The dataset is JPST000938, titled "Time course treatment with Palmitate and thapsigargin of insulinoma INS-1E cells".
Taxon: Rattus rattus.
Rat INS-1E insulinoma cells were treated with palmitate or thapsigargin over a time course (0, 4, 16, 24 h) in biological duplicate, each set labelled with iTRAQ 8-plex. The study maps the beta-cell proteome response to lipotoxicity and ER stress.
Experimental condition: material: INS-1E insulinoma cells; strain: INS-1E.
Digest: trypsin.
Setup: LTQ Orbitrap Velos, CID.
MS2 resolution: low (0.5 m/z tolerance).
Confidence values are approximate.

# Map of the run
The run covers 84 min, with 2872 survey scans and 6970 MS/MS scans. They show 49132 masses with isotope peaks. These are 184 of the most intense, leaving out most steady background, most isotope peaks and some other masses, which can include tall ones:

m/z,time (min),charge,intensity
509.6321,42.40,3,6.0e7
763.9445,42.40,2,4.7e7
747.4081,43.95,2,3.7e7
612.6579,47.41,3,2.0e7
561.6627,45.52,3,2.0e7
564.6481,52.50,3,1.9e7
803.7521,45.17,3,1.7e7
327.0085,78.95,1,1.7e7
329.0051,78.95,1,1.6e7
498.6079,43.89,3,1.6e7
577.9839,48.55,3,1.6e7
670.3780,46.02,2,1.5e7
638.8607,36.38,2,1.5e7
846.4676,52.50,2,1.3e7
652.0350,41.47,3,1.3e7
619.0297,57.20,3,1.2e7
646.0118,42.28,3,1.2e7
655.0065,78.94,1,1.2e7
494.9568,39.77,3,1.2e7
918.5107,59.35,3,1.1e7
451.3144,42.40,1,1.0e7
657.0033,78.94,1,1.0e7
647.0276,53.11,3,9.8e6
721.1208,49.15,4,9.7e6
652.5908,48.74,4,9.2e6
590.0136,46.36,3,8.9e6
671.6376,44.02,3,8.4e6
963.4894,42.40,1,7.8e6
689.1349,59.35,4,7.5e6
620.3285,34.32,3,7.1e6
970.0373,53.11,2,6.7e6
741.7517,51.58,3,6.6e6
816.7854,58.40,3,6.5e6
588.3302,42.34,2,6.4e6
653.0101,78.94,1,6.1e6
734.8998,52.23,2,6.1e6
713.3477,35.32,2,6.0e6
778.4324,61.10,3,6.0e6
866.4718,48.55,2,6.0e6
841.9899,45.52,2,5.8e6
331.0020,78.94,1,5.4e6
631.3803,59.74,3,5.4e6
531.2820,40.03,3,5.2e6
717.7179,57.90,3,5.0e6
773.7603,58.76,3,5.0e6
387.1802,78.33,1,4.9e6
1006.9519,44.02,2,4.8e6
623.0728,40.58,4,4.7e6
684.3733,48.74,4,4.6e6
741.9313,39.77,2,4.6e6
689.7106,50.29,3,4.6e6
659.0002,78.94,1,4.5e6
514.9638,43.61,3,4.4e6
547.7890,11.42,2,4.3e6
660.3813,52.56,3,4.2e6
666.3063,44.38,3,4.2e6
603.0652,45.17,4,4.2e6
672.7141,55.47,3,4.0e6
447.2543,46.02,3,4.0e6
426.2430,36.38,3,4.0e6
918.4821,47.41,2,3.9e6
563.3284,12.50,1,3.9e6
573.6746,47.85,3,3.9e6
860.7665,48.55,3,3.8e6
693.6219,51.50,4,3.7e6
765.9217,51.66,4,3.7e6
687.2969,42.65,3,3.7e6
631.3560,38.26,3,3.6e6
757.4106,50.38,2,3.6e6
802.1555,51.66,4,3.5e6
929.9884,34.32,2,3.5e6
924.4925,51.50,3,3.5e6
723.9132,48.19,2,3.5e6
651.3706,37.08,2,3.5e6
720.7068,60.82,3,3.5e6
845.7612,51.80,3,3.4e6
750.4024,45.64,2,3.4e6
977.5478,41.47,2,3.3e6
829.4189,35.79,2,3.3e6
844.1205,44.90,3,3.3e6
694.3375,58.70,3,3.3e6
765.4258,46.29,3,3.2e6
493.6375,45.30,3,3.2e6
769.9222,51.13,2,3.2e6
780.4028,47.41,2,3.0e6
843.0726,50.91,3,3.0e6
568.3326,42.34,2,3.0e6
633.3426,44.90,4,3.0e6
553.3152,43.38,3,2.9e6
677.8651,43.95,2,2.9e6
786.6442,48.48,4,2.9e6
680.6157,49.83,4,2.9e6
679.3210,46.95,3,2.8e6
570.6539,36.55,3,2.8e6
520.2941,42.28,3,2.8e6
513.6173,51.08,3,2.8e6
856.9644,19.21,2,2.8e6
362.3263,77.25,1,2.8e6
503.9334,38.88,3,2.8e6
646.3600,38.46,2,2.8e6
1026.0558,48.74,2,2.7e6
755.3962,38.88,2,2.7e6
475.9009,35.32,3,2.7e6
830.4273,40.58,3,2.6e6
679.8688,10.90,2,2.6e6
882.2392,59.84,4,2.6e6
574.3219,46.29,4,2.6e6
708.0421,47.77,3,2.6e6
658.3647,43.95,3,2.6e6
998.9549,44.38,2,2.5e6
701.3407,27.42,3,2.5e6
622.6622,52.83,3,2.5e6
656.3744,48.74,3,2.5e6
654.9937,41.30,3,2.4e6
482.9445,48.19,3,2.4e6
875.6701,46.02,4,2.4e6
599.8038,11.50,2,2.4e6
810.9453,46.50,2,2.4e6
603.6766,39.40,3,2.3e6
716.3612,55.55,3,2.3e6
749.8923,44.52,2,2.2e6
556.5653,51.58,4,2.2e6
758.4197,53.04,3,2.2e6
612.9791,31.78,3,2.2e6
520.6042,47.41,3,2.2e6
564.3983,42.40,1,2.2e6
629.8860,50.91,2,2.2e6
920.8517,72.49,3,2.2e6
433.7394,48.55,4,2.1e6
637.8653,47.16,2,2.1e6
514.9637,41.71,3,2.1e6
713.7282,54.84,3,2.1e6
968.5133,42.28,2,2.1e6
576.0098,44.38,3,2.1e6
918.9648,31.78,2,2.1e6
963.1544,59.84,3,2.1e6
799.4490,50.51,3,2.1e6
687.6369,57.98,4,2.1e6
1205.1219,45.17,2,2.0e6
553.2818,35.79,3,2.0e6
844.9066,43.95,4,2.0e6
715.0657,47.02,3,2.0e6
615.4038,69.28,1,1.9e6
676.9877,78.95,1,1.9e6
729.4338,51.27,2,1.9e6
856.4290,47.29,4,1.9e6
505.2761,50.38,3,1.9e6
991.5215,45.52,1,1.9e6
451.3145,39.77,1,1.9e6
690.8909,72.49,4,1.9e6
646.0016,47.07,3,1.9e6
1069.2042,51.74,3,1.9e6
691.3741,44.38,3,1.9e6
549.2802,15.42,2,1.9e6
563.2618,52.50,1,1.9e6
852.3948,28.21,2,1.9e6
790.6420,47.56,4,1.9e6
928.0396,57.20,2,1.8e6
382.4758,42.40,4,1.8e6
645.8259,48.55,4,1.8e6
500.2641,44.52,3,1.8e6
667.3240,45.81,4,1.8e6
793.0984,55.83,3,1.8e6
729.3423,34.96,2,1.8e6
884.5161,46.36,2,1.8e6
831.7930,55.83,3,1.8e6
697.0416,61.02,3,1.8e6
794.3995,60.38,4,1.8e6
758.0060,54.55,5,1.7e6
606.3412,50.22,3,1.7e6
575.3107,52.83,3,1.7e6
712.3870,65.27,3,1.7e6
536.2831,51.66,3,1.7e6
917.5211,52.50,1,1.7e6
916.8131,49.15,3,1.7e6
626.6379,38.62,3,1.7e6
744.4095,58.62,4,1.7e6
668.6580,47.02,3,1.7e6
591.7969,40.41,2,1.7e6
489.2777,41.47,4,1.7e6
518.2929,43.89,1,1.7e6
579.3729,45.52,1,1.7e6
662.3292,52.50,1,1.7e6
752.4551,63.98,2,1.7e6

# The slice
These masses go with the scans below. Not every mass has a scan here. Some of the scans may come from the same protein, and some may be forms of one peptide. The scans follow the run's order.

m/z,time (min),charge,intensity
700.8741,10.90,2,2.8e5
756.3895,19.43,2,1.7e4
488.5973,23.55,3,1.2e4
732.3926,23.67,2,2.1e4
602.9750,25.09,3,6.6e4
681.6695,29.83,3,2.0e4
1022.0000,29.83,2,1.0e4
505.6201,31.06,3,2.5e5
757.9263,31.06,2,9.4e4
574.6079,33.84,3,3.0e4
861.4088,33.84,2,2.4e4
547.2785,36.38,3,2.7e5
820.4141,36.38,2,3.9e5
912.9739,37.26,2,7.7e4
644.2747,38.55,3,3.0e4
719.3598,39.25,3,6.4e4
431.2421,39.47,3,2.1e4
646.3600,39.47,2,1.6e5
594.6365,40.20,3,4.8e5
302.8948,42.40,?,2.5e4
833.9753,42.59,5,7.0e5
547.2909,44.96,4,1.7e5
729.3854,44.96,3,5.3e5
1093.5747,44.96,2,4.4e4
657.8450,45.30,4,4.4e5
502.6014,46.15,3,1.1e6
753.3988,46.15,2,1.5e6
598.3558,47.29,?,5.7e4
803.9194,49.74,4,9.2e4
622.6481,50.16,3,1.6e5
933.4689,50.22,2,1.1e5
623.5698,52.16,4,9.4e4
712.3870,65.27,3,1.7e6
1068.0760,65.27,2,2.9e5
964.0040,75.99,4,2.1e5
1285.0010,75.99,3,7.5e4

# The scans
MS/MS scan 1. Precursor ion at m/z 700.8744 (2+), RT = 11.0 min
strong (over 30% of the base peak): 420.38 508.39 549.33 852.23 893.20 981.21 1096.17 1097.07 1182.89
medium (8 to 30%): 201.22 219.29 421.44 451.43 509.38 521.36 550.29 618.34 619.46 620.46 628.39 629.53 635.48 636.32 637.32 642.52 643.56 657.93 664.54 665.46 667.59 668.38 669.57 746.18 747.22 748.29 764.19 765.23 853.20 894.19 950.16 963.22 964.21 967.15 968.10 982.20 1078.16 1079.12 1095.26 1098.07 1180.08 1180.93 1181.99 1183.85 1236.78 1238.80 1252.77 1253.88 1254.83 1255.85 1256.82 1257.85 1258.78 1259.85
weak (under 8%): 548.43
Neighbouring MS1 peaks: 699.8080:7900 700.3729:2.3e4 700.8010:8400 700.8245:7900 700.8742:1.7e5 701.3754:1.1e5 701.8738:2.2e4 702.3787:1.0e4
Peptide: [+304.2054]-DESQEGK[+304.2054]
Reliability: 0.99
Protein: Succinate dehydrogenase [ubiquinone] iron-sulfur subunit, mitochondrial (Sdhb, P21913, Rattus norvegicus)
What each peak is: 508.39 (y2); 637.32 (y3); 852.23 (y5); 981.21 (y6); 549.33 (b2); 636.32 (b3); 764.19 (b4); 893.20 (b5); 950.16 (b6); 748.29 (y4-NH3); 746.18 (b4-H2O); 509.38 (y2+i); 550.29 (b2+i); 853.20 (y5+i); 894.19 (b5+i); 982.20 (y6+i)

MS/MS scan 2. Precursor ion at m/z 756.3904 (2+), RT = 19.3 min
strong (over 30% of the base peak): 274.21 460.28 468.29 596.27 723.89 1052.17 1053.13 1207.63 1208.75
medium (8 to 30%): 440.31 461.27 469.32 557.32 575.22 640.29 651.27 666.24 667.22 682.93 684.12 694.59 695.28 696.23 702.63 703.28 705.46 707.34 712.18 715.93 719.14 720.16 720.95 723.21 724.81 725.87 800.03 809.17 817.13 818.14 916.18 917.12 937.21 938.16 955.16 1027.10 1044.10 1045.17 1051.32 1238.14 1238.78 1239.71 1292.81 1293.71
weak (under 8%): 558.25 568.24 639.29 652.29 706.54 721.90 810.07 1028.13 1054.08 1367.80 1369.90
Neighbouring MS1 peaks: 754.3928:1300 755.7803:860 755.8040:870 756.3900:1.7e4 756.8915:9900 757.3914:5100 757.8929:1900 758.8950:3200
Peptide: [+304.2054]-YQVNQN[+0.9840]GEVR
Reliability: 0.95
Protein: 5'-3' exoribonuclease 1 (Xrn1, D4ABN8, Rattus norvegicus)
What each peak is: 274.21 (y2); 460.28 (y4); 575.22 (y5); 703.28 (y6); 817.13 (y7); 916.18 (y8); 468.29 (b1); 596.27 (b2); 695.28 (b3); 809.17 (b4); 440.31 (a1); 568.24 (a2); 461.27 (y4+i); 469.32 (b1+i); 696.23 (b3+i); 810.07 (b4+i); 818.14 (y7+i); 917.12 (y8+i)

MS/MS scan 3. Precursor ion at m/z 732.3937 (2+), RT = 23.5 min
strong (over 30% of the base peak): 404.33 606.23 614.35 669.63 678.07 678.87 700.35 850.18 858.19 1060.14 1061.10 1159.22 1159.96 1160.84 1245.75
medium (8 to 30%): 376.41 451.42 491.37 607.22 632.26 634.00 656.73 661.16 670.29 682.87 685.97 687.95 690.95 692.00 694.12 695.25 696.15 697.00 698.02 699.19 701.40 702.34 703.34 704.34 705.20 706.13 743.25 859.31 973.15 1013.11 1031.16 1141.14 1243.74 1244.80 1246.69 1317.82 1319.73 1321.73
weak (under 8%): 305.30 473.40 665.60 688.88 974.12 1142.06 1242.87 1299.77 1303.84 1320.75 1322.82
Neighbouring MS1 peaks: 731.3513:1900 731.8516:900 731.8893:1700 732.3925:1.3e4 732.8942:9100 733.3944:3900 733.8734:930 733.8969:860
Peptide: [+304.2054]-VSDDEYK[+304.2054]
Reliability: 0.99
Protein: Metal transporter (Cnnm3, D4ACK7, Rattus norvegicus)
What each peak is: 614.35 (y2); 743.25 (y3); 858.19 (y4); 973.15 (y5); 1060.14 (y6); 404.33 (b1); 491.37 (b2); 606.23 (b3); 850.18 (b5); 703.34 (b4-H2O); 607.22 (b3+i); 704.34 (b4-H2O+i); 859.31 (y4+i); 974.12 (y5+i); 1061.10 (y6+i)

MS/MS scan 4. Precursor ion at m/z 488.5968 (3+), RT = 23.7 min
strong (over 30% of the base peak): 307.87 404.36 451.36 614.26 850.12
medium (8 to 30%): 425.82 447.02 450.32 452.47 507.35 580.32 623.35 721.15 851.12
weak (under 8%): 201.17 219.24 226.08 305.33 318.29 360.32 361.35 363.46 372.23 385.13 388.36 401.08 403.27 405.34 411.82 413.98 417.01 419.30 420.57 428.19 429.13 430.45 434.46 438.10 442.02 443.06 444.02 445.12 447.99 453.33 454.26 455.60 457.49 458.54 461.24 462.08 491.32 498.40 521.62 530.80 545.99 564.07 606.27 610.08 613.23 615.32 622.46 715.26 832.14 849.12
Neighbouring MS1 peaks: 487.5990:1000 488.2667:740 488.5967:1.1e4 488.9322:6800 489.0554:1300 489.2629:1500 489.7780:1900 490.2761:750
Same neutral mass as scan 3, at another charge and at about the same time. Shared peaks include scan 3's b1, b2, b3, b5 and y2.
Peptide: [+304.2054]-VSDDEYK[+304.2054]
Reliability: 0.99
Protein: Metal transporter (Cnnm3, D4ACK7, Rattus norvegicus)
What each peak is: 451.36 (y1); 614.26 (y2); 307.87 (y2(2+)); 404.36 (b1); 491.32 (b2); 606.27 (b3); 721.15 (b4); 850.12 (b5); 425.82 (b5(2+)); 507.35 (b6(2+)); 405.34 (b1+i); 452.47 (y1+i); 615.32 (y2+i); 851.12 (b5+i)

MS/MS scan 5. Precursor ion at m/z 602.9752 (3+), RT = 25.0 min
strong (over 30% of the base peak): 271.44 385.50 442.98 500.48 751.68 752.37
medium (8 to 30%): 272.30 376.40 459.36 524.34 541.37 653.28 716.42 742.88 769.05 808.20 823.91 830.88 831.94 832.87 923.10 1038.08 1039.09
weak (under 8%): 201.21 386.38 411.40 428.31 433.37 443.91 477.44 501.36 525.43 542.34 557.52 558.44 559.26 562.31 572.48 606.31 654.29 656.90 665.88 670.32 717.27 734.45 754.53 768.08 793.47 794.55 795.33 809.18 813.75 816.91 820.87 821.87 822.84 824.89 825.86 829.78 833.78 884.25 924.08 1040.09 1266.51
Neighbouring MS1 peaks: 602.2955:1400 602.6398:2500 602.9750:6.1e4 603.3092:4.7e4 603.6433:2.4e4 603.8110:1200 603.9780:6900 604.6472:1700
Peptide: [+304.2054]-ATESDDDVELRPR
Reliability: 0.99
Protein: Eukaryotic translation initiation factor 2-alpha kinase 3 (Eif2ak3, Q9Z1Z1, Rattus norvegicus)
What each peak is: 541.37 (y4); 271.44 (y4(2+)); 670.32 (y5); 769.05 (y6); 385.50 (y6(2+)); 884.25 (y7); 442.98 (y7(2+)); 500.48 (y8(2+)); 557.52 (y9(2+)); 665.88 (y11(2+)); 716.42 (y12(2+)); 606.31 (b3); 808.20 (b5); 923.10 (b6); 1038.08 (b7); 1266.51 (b9); 816.91 (b12(2+)); 653.28 (y5-NH3); 542.34 (y4+i); 654.29 (y5-NH3+i); 809.18 (b5+i); 924.08 (b6+i); 1039.09 (b7+i)

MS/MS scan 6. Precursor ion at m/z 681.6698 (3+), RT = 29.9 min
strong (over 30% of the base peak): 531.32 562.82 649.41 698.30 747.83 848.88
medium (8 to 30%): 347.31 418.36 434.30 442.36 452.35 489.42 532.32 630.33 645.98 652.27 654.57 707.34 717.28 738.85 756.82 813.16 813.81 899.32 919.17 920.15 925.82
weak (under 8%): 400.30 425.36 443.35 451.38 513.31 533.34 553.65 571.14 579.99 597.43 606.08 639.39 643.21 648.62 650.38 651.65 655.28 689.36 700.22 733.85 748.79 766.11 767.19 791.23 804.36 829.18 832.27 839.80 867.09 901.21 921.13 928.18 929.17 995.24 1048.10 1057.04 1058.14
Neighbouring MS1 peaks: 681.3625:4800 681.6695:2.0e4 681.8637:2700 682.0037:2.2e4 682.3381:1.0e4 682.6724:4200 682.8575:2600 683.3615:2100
Peptide: [+304.2054]-M[+15.9949]AENTQESDSVIATAR
Reliability: 0.99
Protein: Protein FAM13B (Fam13b, A0A8I5ZRM9, Rattus norvegicus)
What each peak is: 347.31 (y3); 418.36 (y4); 531.32 (y5); 630.33 (y6); 717.28 (y7); 639.39 (y12(2+)); 452.35 (b1); 652.27 (b3); 434.30 (b5(2+)); 562.82 (b7(2+)); 707.34 (b10(2+)); 756.82 (b11(2+)); 813.81 (b12(2+)); 848.88 (b13(2+)); 899.32 (b14(2+)); 400.30 (y4-H2O); 513.31 (y5-H2O); 698.30 (b10-H2O(2+)); 747.83 (b11-H2O(2+)); 532.32 (y5+i)

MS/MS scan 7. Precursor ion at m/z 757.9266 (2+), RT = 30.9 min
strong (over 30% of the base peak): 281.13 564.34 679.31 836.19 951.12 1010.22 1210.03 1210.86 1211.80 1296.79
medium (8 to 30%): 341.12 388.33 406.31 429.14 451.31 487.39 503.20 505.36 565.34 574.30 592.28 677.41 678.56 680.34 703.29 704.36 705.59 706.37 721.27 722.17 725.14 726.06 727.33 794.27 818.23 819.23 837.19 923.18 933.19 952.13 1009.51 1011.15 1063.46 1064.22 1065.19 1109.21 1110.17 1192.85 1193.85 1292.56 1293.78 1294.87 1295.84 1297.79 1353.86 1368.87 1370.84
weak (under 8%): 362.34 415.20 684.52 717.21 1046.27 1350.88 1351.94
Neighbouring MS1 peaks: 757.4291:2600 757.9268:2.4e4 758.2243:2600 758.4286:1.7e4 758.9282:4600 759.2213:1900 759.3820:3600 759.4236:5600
Peptide: [+304.2054]-TVSEDDLK[+304.2054]
Reliability: 0.99
Protein: Myosin light chain kinase, smooth muscle (Mylk, D3ZFU9, Rattus norvegicus)
What each peak is: 451.31 (y1); 564.34 (y2); 679.31 (y3); 794.27 (y4); 923.18 (y5); 1010.22 (y6); 1109.21 (y7); 406.31 (b1); 505.36 (b2); 592.28 (b3); 721.27 (b4); 836.19 (b5); 951.12 (b6); 1064.22 (b7); 574.30 (b3-H2O); 703.29 (b4-H2O); 818.23 (b5-H2O); 933.19 (b6-H2O); 1046.27 (b7-H2O); 565.34 (y2+i); 680.34 (y3+i); 837.19 (b5+i); 952.13 (b6+i); 1011.15 (y6+i); 1065.19 (b7+i); 1110.17 (y7+i)

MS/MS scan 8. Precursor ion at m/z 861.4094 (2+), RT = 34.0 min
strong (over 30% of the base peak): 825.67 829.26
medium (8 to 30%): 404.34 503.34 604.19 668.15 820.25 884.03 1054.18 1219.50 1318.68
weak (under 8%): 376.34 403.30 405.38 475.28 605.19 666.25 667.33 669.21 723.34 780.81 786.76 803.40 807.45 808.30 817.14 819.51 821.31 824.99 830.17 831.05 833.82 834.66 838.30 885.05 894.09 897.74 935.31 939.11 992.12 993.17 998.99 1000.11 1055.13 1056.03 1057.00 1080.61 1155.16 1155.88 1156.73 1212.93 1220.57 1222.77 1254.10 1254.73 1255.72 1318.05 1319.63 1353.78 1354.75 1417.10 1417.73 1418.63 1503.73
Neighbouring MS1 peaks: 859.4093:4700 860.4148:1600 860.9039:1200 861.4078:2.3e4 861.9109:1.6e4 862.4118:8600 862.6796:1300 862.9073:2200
Peptide: [+304.2054]-VVYGDTDSVM[+15.9949]C[+57.0215]R
Reliability: 0.99
Protein: DNA polymerase delta catalytic subunit (Pold1, O54747, Rattus norvegicus)
What each peak is: 668.15 (y5); 884.03 (y7); 1219.50 (y10); 1318.68 (y11); 404.34 (b1); 503.34 (b2); 666.25 (b3); 838.30 (b5); 1054.18 (b7); 820.25 (b5-H2O); 376.34 (a1); 405.38 (b1+i); 667.33 (b3+i); 669.21 (y5+i); 821.31 (b5-H2O+i); 885.05 (y7+i); 1055.13 (b7+i); 1220.57 (y10+i); 1319.63 (y11+i)

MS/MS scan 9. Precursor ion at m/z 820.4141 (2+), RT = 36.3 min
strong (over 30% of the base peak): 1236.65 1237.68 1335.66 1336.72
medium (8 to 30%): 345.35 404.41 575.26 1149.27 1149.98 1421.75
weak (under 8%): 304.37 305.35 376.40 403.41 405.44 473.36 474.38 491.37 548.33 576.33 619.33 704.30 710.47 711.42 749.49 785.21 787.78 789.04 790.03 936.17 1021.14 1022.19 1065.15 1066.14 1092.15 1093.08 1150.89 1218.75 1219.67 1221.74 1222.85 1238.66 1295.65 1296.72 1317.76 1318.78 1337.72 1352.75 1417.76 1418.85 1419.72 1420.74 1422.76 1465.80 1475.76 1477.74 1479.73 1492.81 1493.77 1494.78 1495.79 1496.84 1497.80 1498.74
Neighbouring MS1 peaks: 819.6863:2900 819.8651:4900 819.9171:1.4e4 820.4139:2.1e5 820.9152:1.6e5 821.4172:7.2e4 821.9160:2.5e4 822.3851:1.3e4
Peptide: [+304.2054]-VSGAD[-18.0106]GYETEGIR
Reliability: 0.85
Protein: DNA replication licensing factor MCM6 (Mcm6, A0ABK0L4H1, Rattus norvegicus)
What each peak is: 345.35 (y3); 575.26 (y5); 1149.27 (y11); 1236.65 (y12); 404.41 (b1); 491.37 (b2); 548.33 (b3); 619.33 (b4); 1295.65 (b10); 1352.75 (b11); 1465.80 (b12); 473.36 (b2-H2O); 376.40 (a1); 405.44 (b1+i); 576.33 (y5+i); 1237.68 (y12+i); 1296.72 (b10+i)

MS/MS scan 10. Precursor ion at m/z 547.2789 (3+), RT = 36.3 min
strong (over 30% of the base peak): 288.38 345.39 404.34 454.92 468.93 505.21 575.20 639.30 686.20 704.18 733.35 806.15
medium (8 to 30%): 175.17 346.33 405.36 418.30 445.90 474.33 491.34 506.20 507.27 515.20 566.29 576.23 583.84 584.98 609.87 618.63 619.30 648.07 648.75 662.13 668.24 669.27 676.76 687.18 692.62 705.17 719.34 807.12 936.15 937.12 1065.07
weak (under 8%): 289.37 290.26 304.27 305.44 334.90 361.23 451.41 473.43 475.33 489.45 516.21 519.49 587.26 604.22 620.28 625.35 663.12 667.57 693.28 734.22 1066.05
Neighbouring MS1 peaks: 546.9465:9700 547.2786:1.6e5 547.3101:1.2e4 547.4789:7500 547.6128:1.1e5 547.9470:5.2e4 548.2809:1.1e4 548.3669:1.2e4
The same neutral mass as scan 9, in a different charge state and at about the same time. Recurring here: that scan's b1, b2, b4 and y3.
Peptide: [+304.2054]-VSGAD[-18.0106]GYETEGIR
Reliability: 0.55
Other contenders: [+304.2054]-VSGADGYE[-18.0106]TEGIR, 0.20
Protein: DNA replication licensing factor MCM6 (Mcm6, A0ABK0L4H1, Rattus norvegicus), if the peptide is right
What each peak is (first sequence): 175.17 (y1); 345.39 (y3); 474.33 (y4); 704.18 (y6); 618.63 (y12(2+)); 404.34 (b1); 491.34 (b2); 619.30 (b4); 468.93 (b7(2+)); 583.84 (b9(2+)); 648.75 (b10(2+)); 676.76 (b11(2+)); 733.35 (b12(2+)); 566.29 (y11-H2O(2+)); 609.87 (y12-H2O(2+)); 473.43 (b2-H2O); 639.30 (b10-H2O(2+)); 288.38 (y2 or y5(2+)); 575.20 (y5 or y11(2+)); 405.36 (b1+i); 475.33 (y4+i); 620.28 (b4+i); 705.17 (y6+i)

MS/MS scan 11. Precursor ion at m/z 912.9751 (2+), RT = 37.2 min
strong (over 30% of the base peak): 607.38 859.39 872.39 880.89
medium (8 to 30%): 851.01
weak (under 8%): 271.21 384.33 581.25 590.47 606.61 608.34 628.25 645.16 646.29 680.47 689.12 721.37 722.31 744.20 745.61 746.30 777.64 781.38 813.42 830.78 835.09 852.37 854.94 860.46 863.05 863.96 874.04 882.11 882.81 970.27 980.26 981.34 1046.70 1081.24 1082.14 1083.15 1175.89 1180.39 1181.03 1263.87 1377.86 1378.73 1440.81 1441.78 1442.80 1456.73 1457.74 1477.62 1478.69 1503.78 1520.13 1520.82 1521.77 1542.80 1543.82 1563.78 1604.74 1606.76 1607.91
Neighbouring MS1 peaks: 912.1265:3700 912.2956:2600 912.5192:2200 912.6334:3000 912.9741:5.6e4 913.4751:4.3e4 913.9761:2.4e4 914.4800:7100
Peptide: unidentified

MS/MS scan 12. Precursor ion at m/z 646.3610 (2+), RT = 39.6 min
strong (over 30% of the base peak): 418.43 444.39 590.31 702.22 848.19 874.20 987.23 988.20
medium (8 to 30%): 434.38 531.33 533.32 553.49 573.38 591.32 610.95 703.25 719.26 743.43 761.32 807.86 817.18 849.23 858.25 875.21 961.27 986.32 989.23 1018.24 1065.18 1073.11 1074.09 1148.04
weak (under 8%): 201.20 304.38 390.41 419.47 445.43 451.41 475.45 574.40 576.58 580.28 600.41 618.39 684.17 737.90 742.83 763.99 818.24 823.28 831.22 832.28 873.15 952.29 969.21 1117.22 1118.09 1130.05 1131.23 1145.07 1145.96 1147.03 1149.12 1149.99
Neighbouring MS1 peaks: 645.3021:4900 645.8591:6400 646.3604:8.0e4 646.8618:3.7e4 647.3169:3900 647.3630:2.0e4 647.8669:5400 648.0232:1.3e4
Peptide: [+304.2054]-LGDEEIGVR
Reliability: 0.99
Protein: Coiled-coil domain containing 149 (Ccdc149, A0A8I6ARX4, Rattus norvegicus)
What each peak is: 444.39 (y4); 573.38 (y5); 702.22 (y6); 817.18 (y7); 874.20 (y8); 418.43 (b1); 590.31 (b3); 719.26 (b4); 848.19 (b5); 961.27 (b6); 1018.24 (b7); 684.17 (y6-H2O); 419.47 (b1+i); 445.43 (y4+i); 574.40 (y5+i); 591.32 (b3+i); 703.25 (y6+i); 818.24 (y7+i); 849.23 (b5+i); 875.21 (y8+i)

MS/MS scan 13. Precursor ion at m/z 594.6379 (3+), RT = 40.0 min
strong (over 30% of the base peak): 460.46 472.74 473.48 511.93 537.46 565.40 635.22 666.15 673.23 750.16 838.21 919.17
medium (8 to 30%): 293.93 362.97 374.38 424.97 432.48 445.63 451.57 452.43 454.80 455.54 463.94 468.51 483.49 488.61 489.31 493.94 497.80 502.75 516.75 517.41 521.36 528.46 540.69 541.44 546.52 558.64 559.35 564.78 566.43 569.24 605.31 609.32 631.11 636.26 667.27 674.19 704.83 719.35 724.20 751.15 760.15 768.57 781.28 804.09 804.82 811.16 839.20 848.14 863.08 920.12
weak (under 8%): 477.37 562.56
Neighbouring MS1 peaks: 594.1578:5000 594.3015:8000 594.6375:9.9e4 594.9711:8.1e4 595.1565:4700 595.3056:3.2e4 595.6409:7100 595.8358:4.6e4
Peptide: [+304.2054]-TAQAGDALDGGFQAR
Reliability: 0.80
Protein: EP300 interacting inhibitor of differentiation 1 (Eid1, F7FHN0, Rattus norvegicus), if the peptide is right
What each peak is: 635.22 (y6); 750.16 (y7); 477.37 (b2); 605.31 (b3); 919.17 (b7); 460.46 (b7(2+)); 631.11 (b11(2+)); 704.83 (b12(2+)); 565.40 (b9-H2O(2+)); 636.26 (y6+i); 751.15 (y7+i); 920.12 (b7+i)

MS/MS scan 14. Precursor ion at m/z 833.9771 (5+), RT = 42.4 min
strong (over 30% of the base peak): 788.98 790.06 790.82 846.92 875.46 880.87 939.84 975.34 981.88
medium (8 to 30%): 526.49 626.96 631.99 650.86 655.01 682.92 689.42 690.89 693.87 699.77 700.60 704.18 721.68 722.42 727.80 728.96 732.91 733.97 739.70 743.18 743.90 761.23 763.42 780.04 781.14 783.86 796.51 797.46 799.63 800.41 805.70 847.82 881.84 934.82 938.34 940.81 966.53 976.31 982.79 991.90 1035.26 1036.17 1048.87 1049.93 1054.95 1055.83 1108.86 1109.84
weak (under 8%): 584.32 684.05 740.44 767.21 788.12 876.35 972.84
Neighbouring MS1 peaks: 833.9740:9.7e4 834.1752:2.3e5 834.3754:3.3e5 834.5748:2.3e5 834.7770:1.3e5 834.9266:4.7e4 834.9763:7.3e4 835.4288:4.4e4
Peptide: [+304.2054]-IEHTYTGGVDSDLGEAM[+15.9949]SDC[+57.0215]DPDGPLM[+31.9898]C[+57.0215]HTTK[+304.2054]
Reliability: 0.75
Protein: 116 kDa U5 small nuclear ribonucleoprotein component (Eftud2, F1LM66, Rattus norvegicus), if the peptide is right
What each peak is: 631.99 (b9(2+)); 689.42 (b10(2+)); 732.91 (b11(2+)); 846.92 (b13(2+)); 875.46 (b14(2+)); 939.84 (b15(2+)); 975.34 (b16(2+))

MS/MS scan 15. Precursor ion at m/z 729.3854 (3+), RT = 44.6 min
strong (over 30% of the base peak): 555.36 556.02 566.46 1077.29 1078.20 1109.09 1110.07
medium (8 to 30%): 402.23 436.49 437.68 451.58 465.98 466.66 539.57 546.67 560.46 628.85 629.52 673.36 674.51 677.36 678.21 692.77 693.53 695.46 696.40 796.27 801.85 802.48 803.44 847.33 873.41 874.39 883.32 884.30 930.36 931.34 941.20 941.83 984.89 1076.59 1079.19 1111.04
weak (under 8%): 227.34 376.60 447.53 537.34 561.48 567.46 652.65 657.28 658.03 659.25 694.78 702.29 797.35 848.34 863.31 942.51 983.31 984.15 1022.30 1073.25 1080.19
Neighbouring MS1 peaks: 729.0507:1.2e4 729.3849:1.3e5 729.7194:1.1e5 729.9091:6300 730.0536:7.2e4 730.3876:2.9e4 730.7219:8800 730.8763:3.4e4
Peptide: [+304.2054]-AALLEAGM[+15.9949]PESTEDK[+304.2054]
Reliability: 0.99
Protein: (E3-independent) E2 ubiquitin-conjugating enzyme (Ube2o, A0A8I6A0W6, Rattus norvegicus)
What each peak is: 566.46 (y2); 695.46 (y3); 796.27 (y4); 883.32 (y5); 555.36 (y7(2+)); 628.85 (y8(2+)); 657.28 (y9(2+)); 692.77 (y10(2+)); 560.46 (b3); 673.36 (b4); 802.48 (b5); 873.41 (b6); 930.36 (b7); 465.98 (b7(2+)); 1077.29 (b8); 539.57 (b8(2+)); 677.36 (y3-H2O); 801.85 (b13-H2O(2+)); 561.48 (b3+i); 567.46 (y2+i); 674.51 (b4+i); 797.35 (y4+i); 803.44 (b5+i); 874.39 (b6+i); 884.30 (y5+i); 931.34 (b7+i); 1078.20 (b8+i)

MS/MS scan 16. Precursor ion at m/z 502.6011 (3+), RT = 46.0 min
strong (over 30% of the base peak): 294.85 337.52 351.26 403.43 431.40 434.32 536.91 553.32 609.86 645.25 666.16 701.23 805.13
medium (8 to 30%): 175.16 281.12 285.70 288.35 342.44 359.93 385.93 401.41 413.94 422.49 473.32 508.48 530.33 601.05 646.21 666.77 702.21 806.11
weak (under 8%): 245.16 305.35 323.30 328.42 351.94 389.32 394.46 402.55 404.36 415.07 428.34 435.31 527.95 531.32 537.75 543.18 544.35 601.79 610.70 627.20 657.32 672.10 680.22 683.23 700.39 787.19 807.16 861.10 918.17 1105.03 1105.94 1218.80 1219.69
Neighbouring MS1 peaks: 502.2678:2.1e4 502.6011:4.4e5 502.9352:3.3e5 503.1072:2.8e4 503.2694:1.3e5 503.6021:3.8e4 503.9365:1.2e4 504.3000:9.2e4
Peptide: [+304.2054]-EGPLC[+57.0215]DELIR
Reliability: 0.99
Protein: 116 kDa U5 small nuclear ribonucleoprotein component (Eftud2, F1LM66, Rattus norvegicus)
What each peak is: 175.16 (y1); 288.35 (y2); 401.41 (y3); 530.33 (y4); 645.25 (y5); 323.30 (y5(2+)); 805.13 (y6); 403.43 (y6(2+)); 508.48 (y8(2+)); 536.91 (y9(2+)); 434.32 (b1); 294.85 (b3(2+)); 701.23 (b4); 351.26 (b4(2+)); 431.40 (b5(2+)); 553.32 (b7(2+)); 1218.80 (b8); 609.86 (b8(2+)); 666.16 (b9(2+)); 473.32 (b2-H2O); 422.49 (b5-H2O(2+)); 601.05 (b8-H2O(2+)); 657.32 (b9-H2O(2+)); 402.55 (y3+i); 435.31 (b1+i); 531.32 (y4+i); 646.21 (y5+i); 702.21 (b4+i); 806.11 (y6+i); 1219.69 (b8+i)

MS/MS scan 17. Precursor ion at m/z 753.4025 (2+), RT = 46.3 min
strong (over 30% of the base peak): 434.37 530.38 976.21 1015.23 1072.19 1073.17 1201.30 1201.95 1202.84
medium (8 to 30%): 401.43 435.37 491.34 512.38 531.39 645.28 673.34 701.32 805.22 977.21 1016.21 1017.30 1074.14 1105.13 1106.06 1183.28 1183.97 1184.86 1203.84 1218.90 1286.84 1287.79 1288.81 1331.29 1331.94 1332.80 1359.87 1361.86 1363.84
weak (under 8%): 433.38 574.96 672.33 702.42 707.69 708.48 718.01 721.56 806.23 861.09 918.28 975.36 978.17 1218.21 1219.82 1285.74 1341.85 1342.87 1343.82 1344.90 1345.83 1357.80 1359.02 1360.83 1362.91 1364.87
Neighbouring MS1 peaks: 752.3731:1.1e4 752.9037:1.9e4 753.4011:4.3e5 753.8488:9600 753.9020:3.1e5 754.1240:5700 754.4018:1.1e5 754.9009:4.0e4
Same neutral mass as scan 16, in a different charge state and at about the same time. The peaks in common include that scan's b1, b4, y3, y4, y5 and y6.
Peptide: [+304.2054]-EGPLC[+57.0215]DELIR
Reliability: 0.99
Protein: 116 kDa U5 small nuclear ribonucleoprotein component (Eftud2, F1LM66, Rattus norvegicus)
What each peak is: 401.43 (y3); 530.38 (y4); 645.28 (y5); 805.22 (y6); 918.28 (y7); 1015.23 (y8); 1072.19 (y9); 434.37 (b1); 491.34 (b2); 701.32 (b4); 976.21 (b6); 512.38 (y4-H2O); 673.34 (a4); 435.37 (b1+i); 531.39 (y4+i); 702.42 (b4+i); 806.23 (y6+i); 977.21 (b6+i); 1016.21 (y8+i); 1073.17 (y9+i)

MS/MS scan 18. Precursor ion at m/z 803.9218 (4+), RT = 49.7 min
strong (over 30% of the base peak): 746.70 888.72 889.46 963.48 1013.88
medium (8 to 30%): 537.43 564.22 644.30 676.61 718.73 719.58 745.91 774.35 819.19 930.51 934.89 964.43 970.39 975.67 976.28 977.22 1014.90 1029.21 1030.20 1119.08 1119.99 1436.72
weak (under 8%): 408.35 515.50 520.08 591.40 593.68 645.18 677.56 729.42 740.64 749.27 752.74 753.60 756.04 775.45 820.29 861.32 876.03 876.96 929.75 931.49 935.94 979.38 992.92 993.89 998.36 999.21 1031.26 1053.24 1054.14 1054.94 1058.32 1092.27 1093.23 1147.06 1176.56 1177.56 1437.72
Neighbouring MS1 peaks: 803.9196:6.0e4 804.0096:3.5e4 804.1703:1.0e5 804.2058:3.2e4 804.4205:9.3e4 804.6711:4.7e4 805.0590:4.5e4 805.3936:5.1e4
Peptide: [+304.2054]-DSGPLSDPITGK[+304.2054]PYM[+15.9949]PLSEAEEVR
Reliability: 0.99
Protein: ATP-dependent RNA helicase DHX30 (Dhx30, Q5BJS0, Rattus norvegicus)
What each peak is: 819.19 (y7); 1029.21 (y9); 1436.72 (y12); 718.73 (y12(2+)); 934.89 (y13(2+)); 963.48 (y14(2+)); 1013.88 (y15(2+)); 676.61 (y15(3+)); 1119.08 (y17(2+)); 746.70 (y17(3+)); 564.22 (b3); 774.35 (b5); 861.32 (b6); 976.28 (b7); 537.43 (b8(2+)); 889.46 (b12(2+)); 644.30 (b10(2+) or b4-NH3); 775.45 (b5+i); 820.29 (y7+i); 977.22 (b7+i); 1030.20 (y9+i); 1437.72 (y12+i)

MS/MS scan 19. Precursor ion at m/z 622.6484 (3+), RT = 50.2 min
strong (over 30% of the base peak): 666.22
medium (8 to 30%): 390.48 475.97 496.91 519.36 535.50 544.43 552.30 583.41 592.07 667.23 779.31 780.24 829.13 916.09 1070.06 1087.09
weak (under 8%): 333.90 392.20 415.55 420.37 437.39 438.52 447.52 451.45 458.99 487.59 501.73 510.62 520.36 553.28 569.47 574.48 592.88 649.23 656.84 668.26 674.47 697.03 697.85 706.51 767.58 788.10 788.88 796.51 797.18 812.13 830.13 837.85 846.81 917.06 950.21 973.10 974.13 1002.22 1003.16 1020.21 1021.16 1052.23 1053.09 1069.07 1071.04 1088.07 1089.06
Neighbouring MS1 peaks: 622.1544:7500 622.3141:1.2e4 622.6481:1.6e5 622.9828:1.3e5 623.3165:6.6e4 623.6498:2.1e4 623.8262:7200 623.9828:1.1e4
Peptide: [+304.2054]-DVFLNGSYNDYVR
Reliability: 0.99
Protein: YTH domain-containing protein 1 (Ythdc1, Q9QY02, Rattus norvegicus)
What each peak is: 552.30 (y4); 829.13 (y6); 916.09 (y7); 544.43 (y9(2+)); 779.31 (b4); 475.97 (b6(2+)); 392.20 (a1); 519.36 (b7(2+) or b2); 666.22 (y5 or b3); 553.28 (y4+i); 780.24 (b4+i); 830.13 (y6+i); 917.06 (y7+i)

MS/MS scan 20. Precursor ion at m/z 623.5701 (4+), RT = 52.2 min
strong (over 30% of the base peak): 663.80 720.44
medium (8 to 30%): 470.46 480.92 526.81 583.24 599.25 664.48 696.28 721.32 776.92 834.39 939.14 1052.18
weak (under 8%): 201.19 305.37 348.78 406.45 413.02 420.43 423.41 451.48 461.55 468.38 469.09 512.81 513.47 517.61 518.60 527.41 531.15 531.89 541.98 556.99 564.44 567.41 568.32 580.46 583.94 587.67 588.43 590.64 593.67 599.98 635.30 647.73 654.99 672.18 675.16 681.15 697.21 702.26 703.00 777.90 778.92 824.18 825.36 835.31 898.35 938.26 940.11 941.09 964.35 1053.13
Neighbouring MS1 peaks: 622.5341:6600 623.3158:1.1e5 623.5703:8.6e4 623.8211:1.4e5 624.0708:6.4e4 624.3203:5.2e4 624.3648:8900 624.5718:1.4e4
Peptide: [+304.2054]-DFEQDILEDM[+15.9949]YHAIK[+304.2054]
Reliability: 0.99
Protein: Golgi brefeldin A resistant guanine nucleotide exchange factor 1 (Gbf1, F1M8X9, Rattus norvegicus)
What each peak is: 564.44 (y2); 635.30 (y3); 468.38 (y5(2+)); 599.25 (y7(2+)); 663.80 (y8(2+)); 720.44 (y9(2+)); 480.92 (y9(3+)); 776.92 (y10(2+)); 834.39 (y11(2+)); 898.35 (y12(2+)); 567.41 (b2); 696.28 (b3); 939.14 (b5); 470.46 (b5(2+)); 526.81 (b6(2+)); 583.24 (b7(2+)); 568.32 (b2+i); 697.21 (b3+i); 940.11 (b5+i)

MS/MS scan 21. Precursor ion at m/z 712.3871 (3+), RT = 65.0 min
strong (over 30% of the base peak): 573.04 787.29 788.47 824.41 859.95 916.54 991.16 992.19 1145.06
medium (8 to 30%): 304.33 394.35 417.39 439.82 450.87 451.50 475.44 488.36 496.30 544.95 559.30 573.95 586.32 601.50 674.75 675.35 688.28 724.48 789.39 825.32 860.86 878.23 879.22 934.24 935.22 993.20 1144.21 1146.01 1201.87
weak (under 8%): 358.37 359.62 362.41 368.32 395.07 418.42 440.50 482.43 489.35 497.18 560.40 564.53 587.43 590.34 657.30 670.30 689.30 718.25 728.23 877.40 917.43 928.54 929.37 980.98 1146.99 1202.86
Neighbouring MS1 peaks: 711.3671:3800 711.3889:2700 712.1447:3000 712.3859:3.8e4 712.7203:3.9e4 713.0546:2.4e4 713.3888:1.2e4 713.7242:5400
Peptide: [+304.2054]-GIDQC[+57.0215]IPLFVEAALER
Reliability: 0.99
Protein: Importin 7 (Predicted), isoform CRA_c (Ipo7, A6I801, Rattus norvegicus)
What each peak is: 417.39 (y3); 488.36 (y4); 559.30 (y5); 688.28 (y6); 787.29 (y7); 394.35 (y7(2+)); 934.24 (y8); 573.04 (y10(2+)); 475.44 (b2); 590.34 (b3); 718.25 (b4); 878.23 (b5); 439.82 (b5(2+)); 991.16 (b6); 496.30 (b6(2+)); 601.50 (b8(2+)); 674.75 (b9(2+)); 724.48 (b10(2+)); 824.41 (b12(2+)); 859.95 (b13(2+)); 916.54 (b14(2+)); 980.98 (b15(2+)); 670.30 (y6-H2O); 418.42 (y3+i); 489.35 (y4+i); 560.40 (y5+i); 689.30 (y6+i); 788.47 (y7+i); 879.22 (b5+i); 935.22 (y8+i); 992.19 (b6+i)

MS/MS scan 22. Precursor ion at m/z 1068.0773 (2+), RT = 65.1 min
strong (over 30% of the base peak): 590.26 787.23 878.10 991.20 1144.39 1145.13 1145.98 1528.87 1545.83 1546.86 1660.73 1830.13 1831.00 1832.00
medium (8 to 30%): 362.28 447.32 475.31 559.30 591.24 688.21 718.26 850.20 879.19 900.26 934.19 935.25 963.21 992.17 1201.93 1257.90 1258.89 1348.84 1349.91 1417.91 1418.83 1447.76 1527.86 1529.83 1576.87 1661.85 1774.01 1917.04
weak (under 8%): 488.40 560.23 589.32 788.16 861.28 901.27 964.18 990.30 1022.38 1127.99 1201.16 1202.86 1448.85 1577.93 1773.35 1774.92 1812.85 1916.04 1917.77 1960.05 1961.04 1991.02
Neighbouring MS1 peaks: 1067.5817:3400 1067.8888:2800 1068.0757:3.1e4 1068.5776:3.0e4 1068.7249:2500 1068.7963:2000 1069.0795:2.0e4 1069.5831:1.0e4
Same neutral mass as scan 21, in a different charge state and at about the same time. The peaks in common include that scan's b4, b5, b6, y4, y5, y6, y7 and y8.
Peptide: [+304.2054]-GIDQC[+57.0215]IPLFVEAALER
Reliability: 0.99
Protein: Importin 7 (Predicted), isoform CRA_c (Ipo7, A6I801, Rattus norvegicus)
What each peak is: 488.40 (y4); 559.30 (y5); 688.21 (y6); 787.23 (y7); 934.19 (y8); 1144.39 (y10); 1257.90 (y11); 1417.91 (y12); 1545.83 (y13); 1660.73 (y14); 1774.01 (y15); 362.28 (b1); 475.31 (b2); 590.26 (b3); 718.26 (b4); 878.10 (b5); 991.20 (b6); 1348.84 (b9); 1447.76 (b10); 1576.87 (b11); 1961.04 (b15); 1527.86 (y13-H2O); 861.28 (b5-NH3); 447.32 (a2); 850.20 (a5); 560.23 (y5+i); 591.24 (b3+i); 788.16 (y7+i); 879.19 (b5+i); 935.25 (y8+i); 992.17 (b6+i); 1258.89 (y11+i); 1349.91 (b9+i); 1418.83 (y12+i); 1448.85 (b10+i); 1546.86 (y13+i); 1577.93 (b11+i); 1661.85 (y14+i); 1774.92 (y15+i)

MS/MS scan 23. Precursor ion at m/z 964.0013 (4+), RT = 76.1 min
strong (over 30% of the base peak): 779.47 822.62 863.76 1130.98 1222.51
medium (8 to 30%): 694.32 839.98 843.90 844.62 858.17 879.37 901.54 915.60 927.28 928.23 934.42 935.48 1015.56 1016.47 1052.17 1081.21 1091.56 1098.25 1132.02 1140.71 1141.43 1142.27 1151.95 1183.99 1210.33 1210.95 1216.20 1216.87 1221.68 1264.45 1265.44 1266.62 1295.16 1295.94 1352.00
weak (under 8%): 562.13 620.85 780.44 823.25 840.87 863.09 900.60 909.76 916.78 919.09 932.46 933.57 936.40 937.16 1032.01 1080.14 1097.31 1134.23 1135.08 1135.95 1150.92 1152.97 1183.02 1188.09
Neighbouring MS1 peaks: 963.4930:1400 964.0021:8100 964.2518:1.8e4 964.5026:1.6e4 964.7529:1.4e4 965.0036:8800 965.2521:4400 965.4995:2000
Peptide: [+42.0106]-M[+15.9949]NEEYDVIVLGTGLTEC[+57.0215]ILSGIM[+15.9949]SVNGK[+304.2054]K[+304.2054]
Reliability: 0.99
Protein: Rab GDP dissociation inhibitor beta (Gdi2, P50399, Rattus norvegicus)
What each peak is: 620.85 (y6(2+)); 694.32 (y7(2+)); 779.47 (y9(2+)); 879.37 (y11(2+)); 1130.98 (y15(2+)); 1216.20 (y17(2+)); 1295.16 (y19(2+)); 863.76 (y19(3+)); 1352.00 (y20(2+)); 901.54 (y20(3+)); 1183.99 (y27(3+)); 562.13 (b4); 839.98 (b6); 1052.17 (b8); 1264.45 (b10); 1134.23 (b9-NH3); 840.87 (b6+i)

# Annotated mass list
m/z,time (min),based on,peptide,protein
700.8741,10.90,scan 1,[+304.2054]-DESQEGK[+304.2054],Sdhb
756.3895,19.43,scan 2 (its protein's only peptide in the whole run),[+304.2054]-YQVNQN[+0.9840]GEVR,Xrn1 (rests on one peptide)
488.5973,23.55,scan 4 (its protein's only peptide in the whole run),[+304.2054]-VSDDEYK[+304.2054],Cnnm3 (rests on one peptide)
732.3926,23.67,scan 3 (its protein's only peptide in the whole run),[+304.2054]-VSDDEYK[+304.2054],Cnnm3 (rests on one peptide)
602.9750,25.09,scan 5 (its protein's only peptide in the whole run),[+304.2054]-ATESDDDVELRPR,Eif2ak3 (rests on one peptide)
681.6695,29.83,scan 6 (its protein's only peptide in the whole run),[+304.2054]-M[+15.9949]AENTQESDSVIATAR,Fam13b (rests on one peptide)
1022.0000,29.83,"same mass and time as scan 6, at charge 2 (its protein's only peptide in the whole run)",[+304.2054]-M[+15.9949]AENTQESDSVIATAR,Fam13b (rests on one peptide)
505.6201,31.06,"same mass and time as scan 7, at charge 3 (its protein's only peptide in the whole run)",[+304.2054]-TVSEDDLK[+304.2054],Mylk (rests on one peptide)
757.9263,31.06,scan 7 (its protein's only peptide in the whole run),[+304.2054]-TVSEDDLK[+304.2054],Mylk (rests on one peptide)
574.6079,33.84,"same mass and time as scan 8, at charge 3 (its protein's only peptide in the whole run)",[+304.2054]-VVYGDTDSVM[+15.9949]C[+57.0215]R,Pold1 (rests on one peptide)
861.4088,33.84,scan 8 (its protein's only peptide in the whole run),[+304.2054]-VVYGDTDSVM[+15.9949]C[+57.0215]R,Pold1 (rests on one peptide)
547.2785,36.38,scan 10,[+304.2054]-VSGAD[-18.0106]GYETEGIR (uncertain),"Mcm6, if the peptide is right"
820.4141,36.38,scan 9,[+304.2054]-VSGAD[-18.0106]GYETEGIR,Mcm6
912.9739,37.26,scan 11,unassigned,-
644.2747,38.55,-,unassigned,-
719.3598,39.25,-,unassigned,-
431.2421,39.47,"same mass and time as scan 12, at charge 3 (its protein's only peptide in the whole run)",[+304.2054]-LGDEEIGVR,Ccdc149 (rests on one peptide)
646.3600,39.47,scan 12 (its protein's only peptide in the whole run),[+304.2054]-LGDEEIGVR,Ccdc149 (rests on one peptide)
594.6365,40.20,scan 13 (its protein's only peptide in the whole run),[+304.2054]-TAQAGDALDGGFQAR (uncertain),"Eid1, if the peptide is right (rests on one peptide)"
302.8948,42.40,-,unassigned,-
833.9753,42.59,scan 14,[+304.2054]-IEHTYTGGVDSDLGEAM[+15.9949]SDC[+57.0215]DPDGPLM[+31.9898]C[+57.0215]HTTK[+304.2054] (uncertain),"Eftud2, if the peptide is right"
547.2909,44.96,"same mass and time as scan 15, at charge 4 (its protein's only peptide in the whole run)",[+304.2054]-AALLEAGM[+15.9949]PESTEDK[+304.2054],Ube2o (rests on one peptide)
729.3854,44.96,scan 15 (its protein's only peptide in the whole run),[+304.2054]-AALLEAGM[+15.9949]PESTEDK[+304.2054],Ube2o (rests on one peptide)
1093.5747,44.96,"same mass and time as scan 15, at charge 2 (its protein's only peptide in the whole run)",[+304.2054]-AALLEAGM[+15.9949]PESTEDK[+304.2054],Ube2o (rests on one peptide)
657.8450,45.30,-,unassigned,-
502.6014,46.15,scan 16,[+304.2054]-EGPLC[+57.0215]DELIR,Eftud2
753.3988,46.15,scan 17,[+304.2054]-EGPLC[+57.0215]DELIR,Eftud2
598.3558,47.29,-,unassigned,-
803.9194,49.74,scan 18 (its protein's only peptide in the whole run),[+304.2054]-DSGPLSDPITGK[+304.2054]PYM[+15.9949]PLSEAEEVR,Dhx30 (rests on one peptide)
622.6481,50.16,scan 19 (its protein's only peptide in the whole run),[+304.2054]-DVFLNGSYNDYVR,Ythdc1 (rests on one peptide)
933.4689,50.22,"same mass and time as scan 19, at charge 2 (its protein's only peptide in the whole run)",[+304.2054]-DVFLNGSYNDYVR,Ythdc1 (rests on one peptide)
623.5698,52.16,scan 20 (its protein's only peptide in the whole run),[+304.2054]-DFEQDILEDM[+15.9949]YHAIK[+304.2054],Gbf1 (rests on one peptide)
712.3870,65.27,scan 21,[+304.2054]-GIDQC[+57.0215]IPLFVEAALER,Ipo7
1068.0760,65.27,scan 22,[+304.2054]-GIDQC[+57.0215]IPLFVEAALER,Ipo7
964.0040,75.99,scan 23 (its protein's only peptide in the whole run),[+42.0106]-M[+15.9949]NEEYDVIVLGTGLTEC[+57.0215]ILSGIM[+15.9949]SVNGK[+304.2054]K[+304.2054],Gdi2 (rests on one peptide)
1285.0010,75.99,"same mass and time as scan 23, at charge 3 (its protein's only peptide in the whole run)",[+42.0106]-M[+15.9949]NEEYDVIVLGTGLTEC[+57.0215]ILSGIM[+15.9949]SVNGK[+304.2054]K[+304.2054],Gdi2 (rests on one peptide)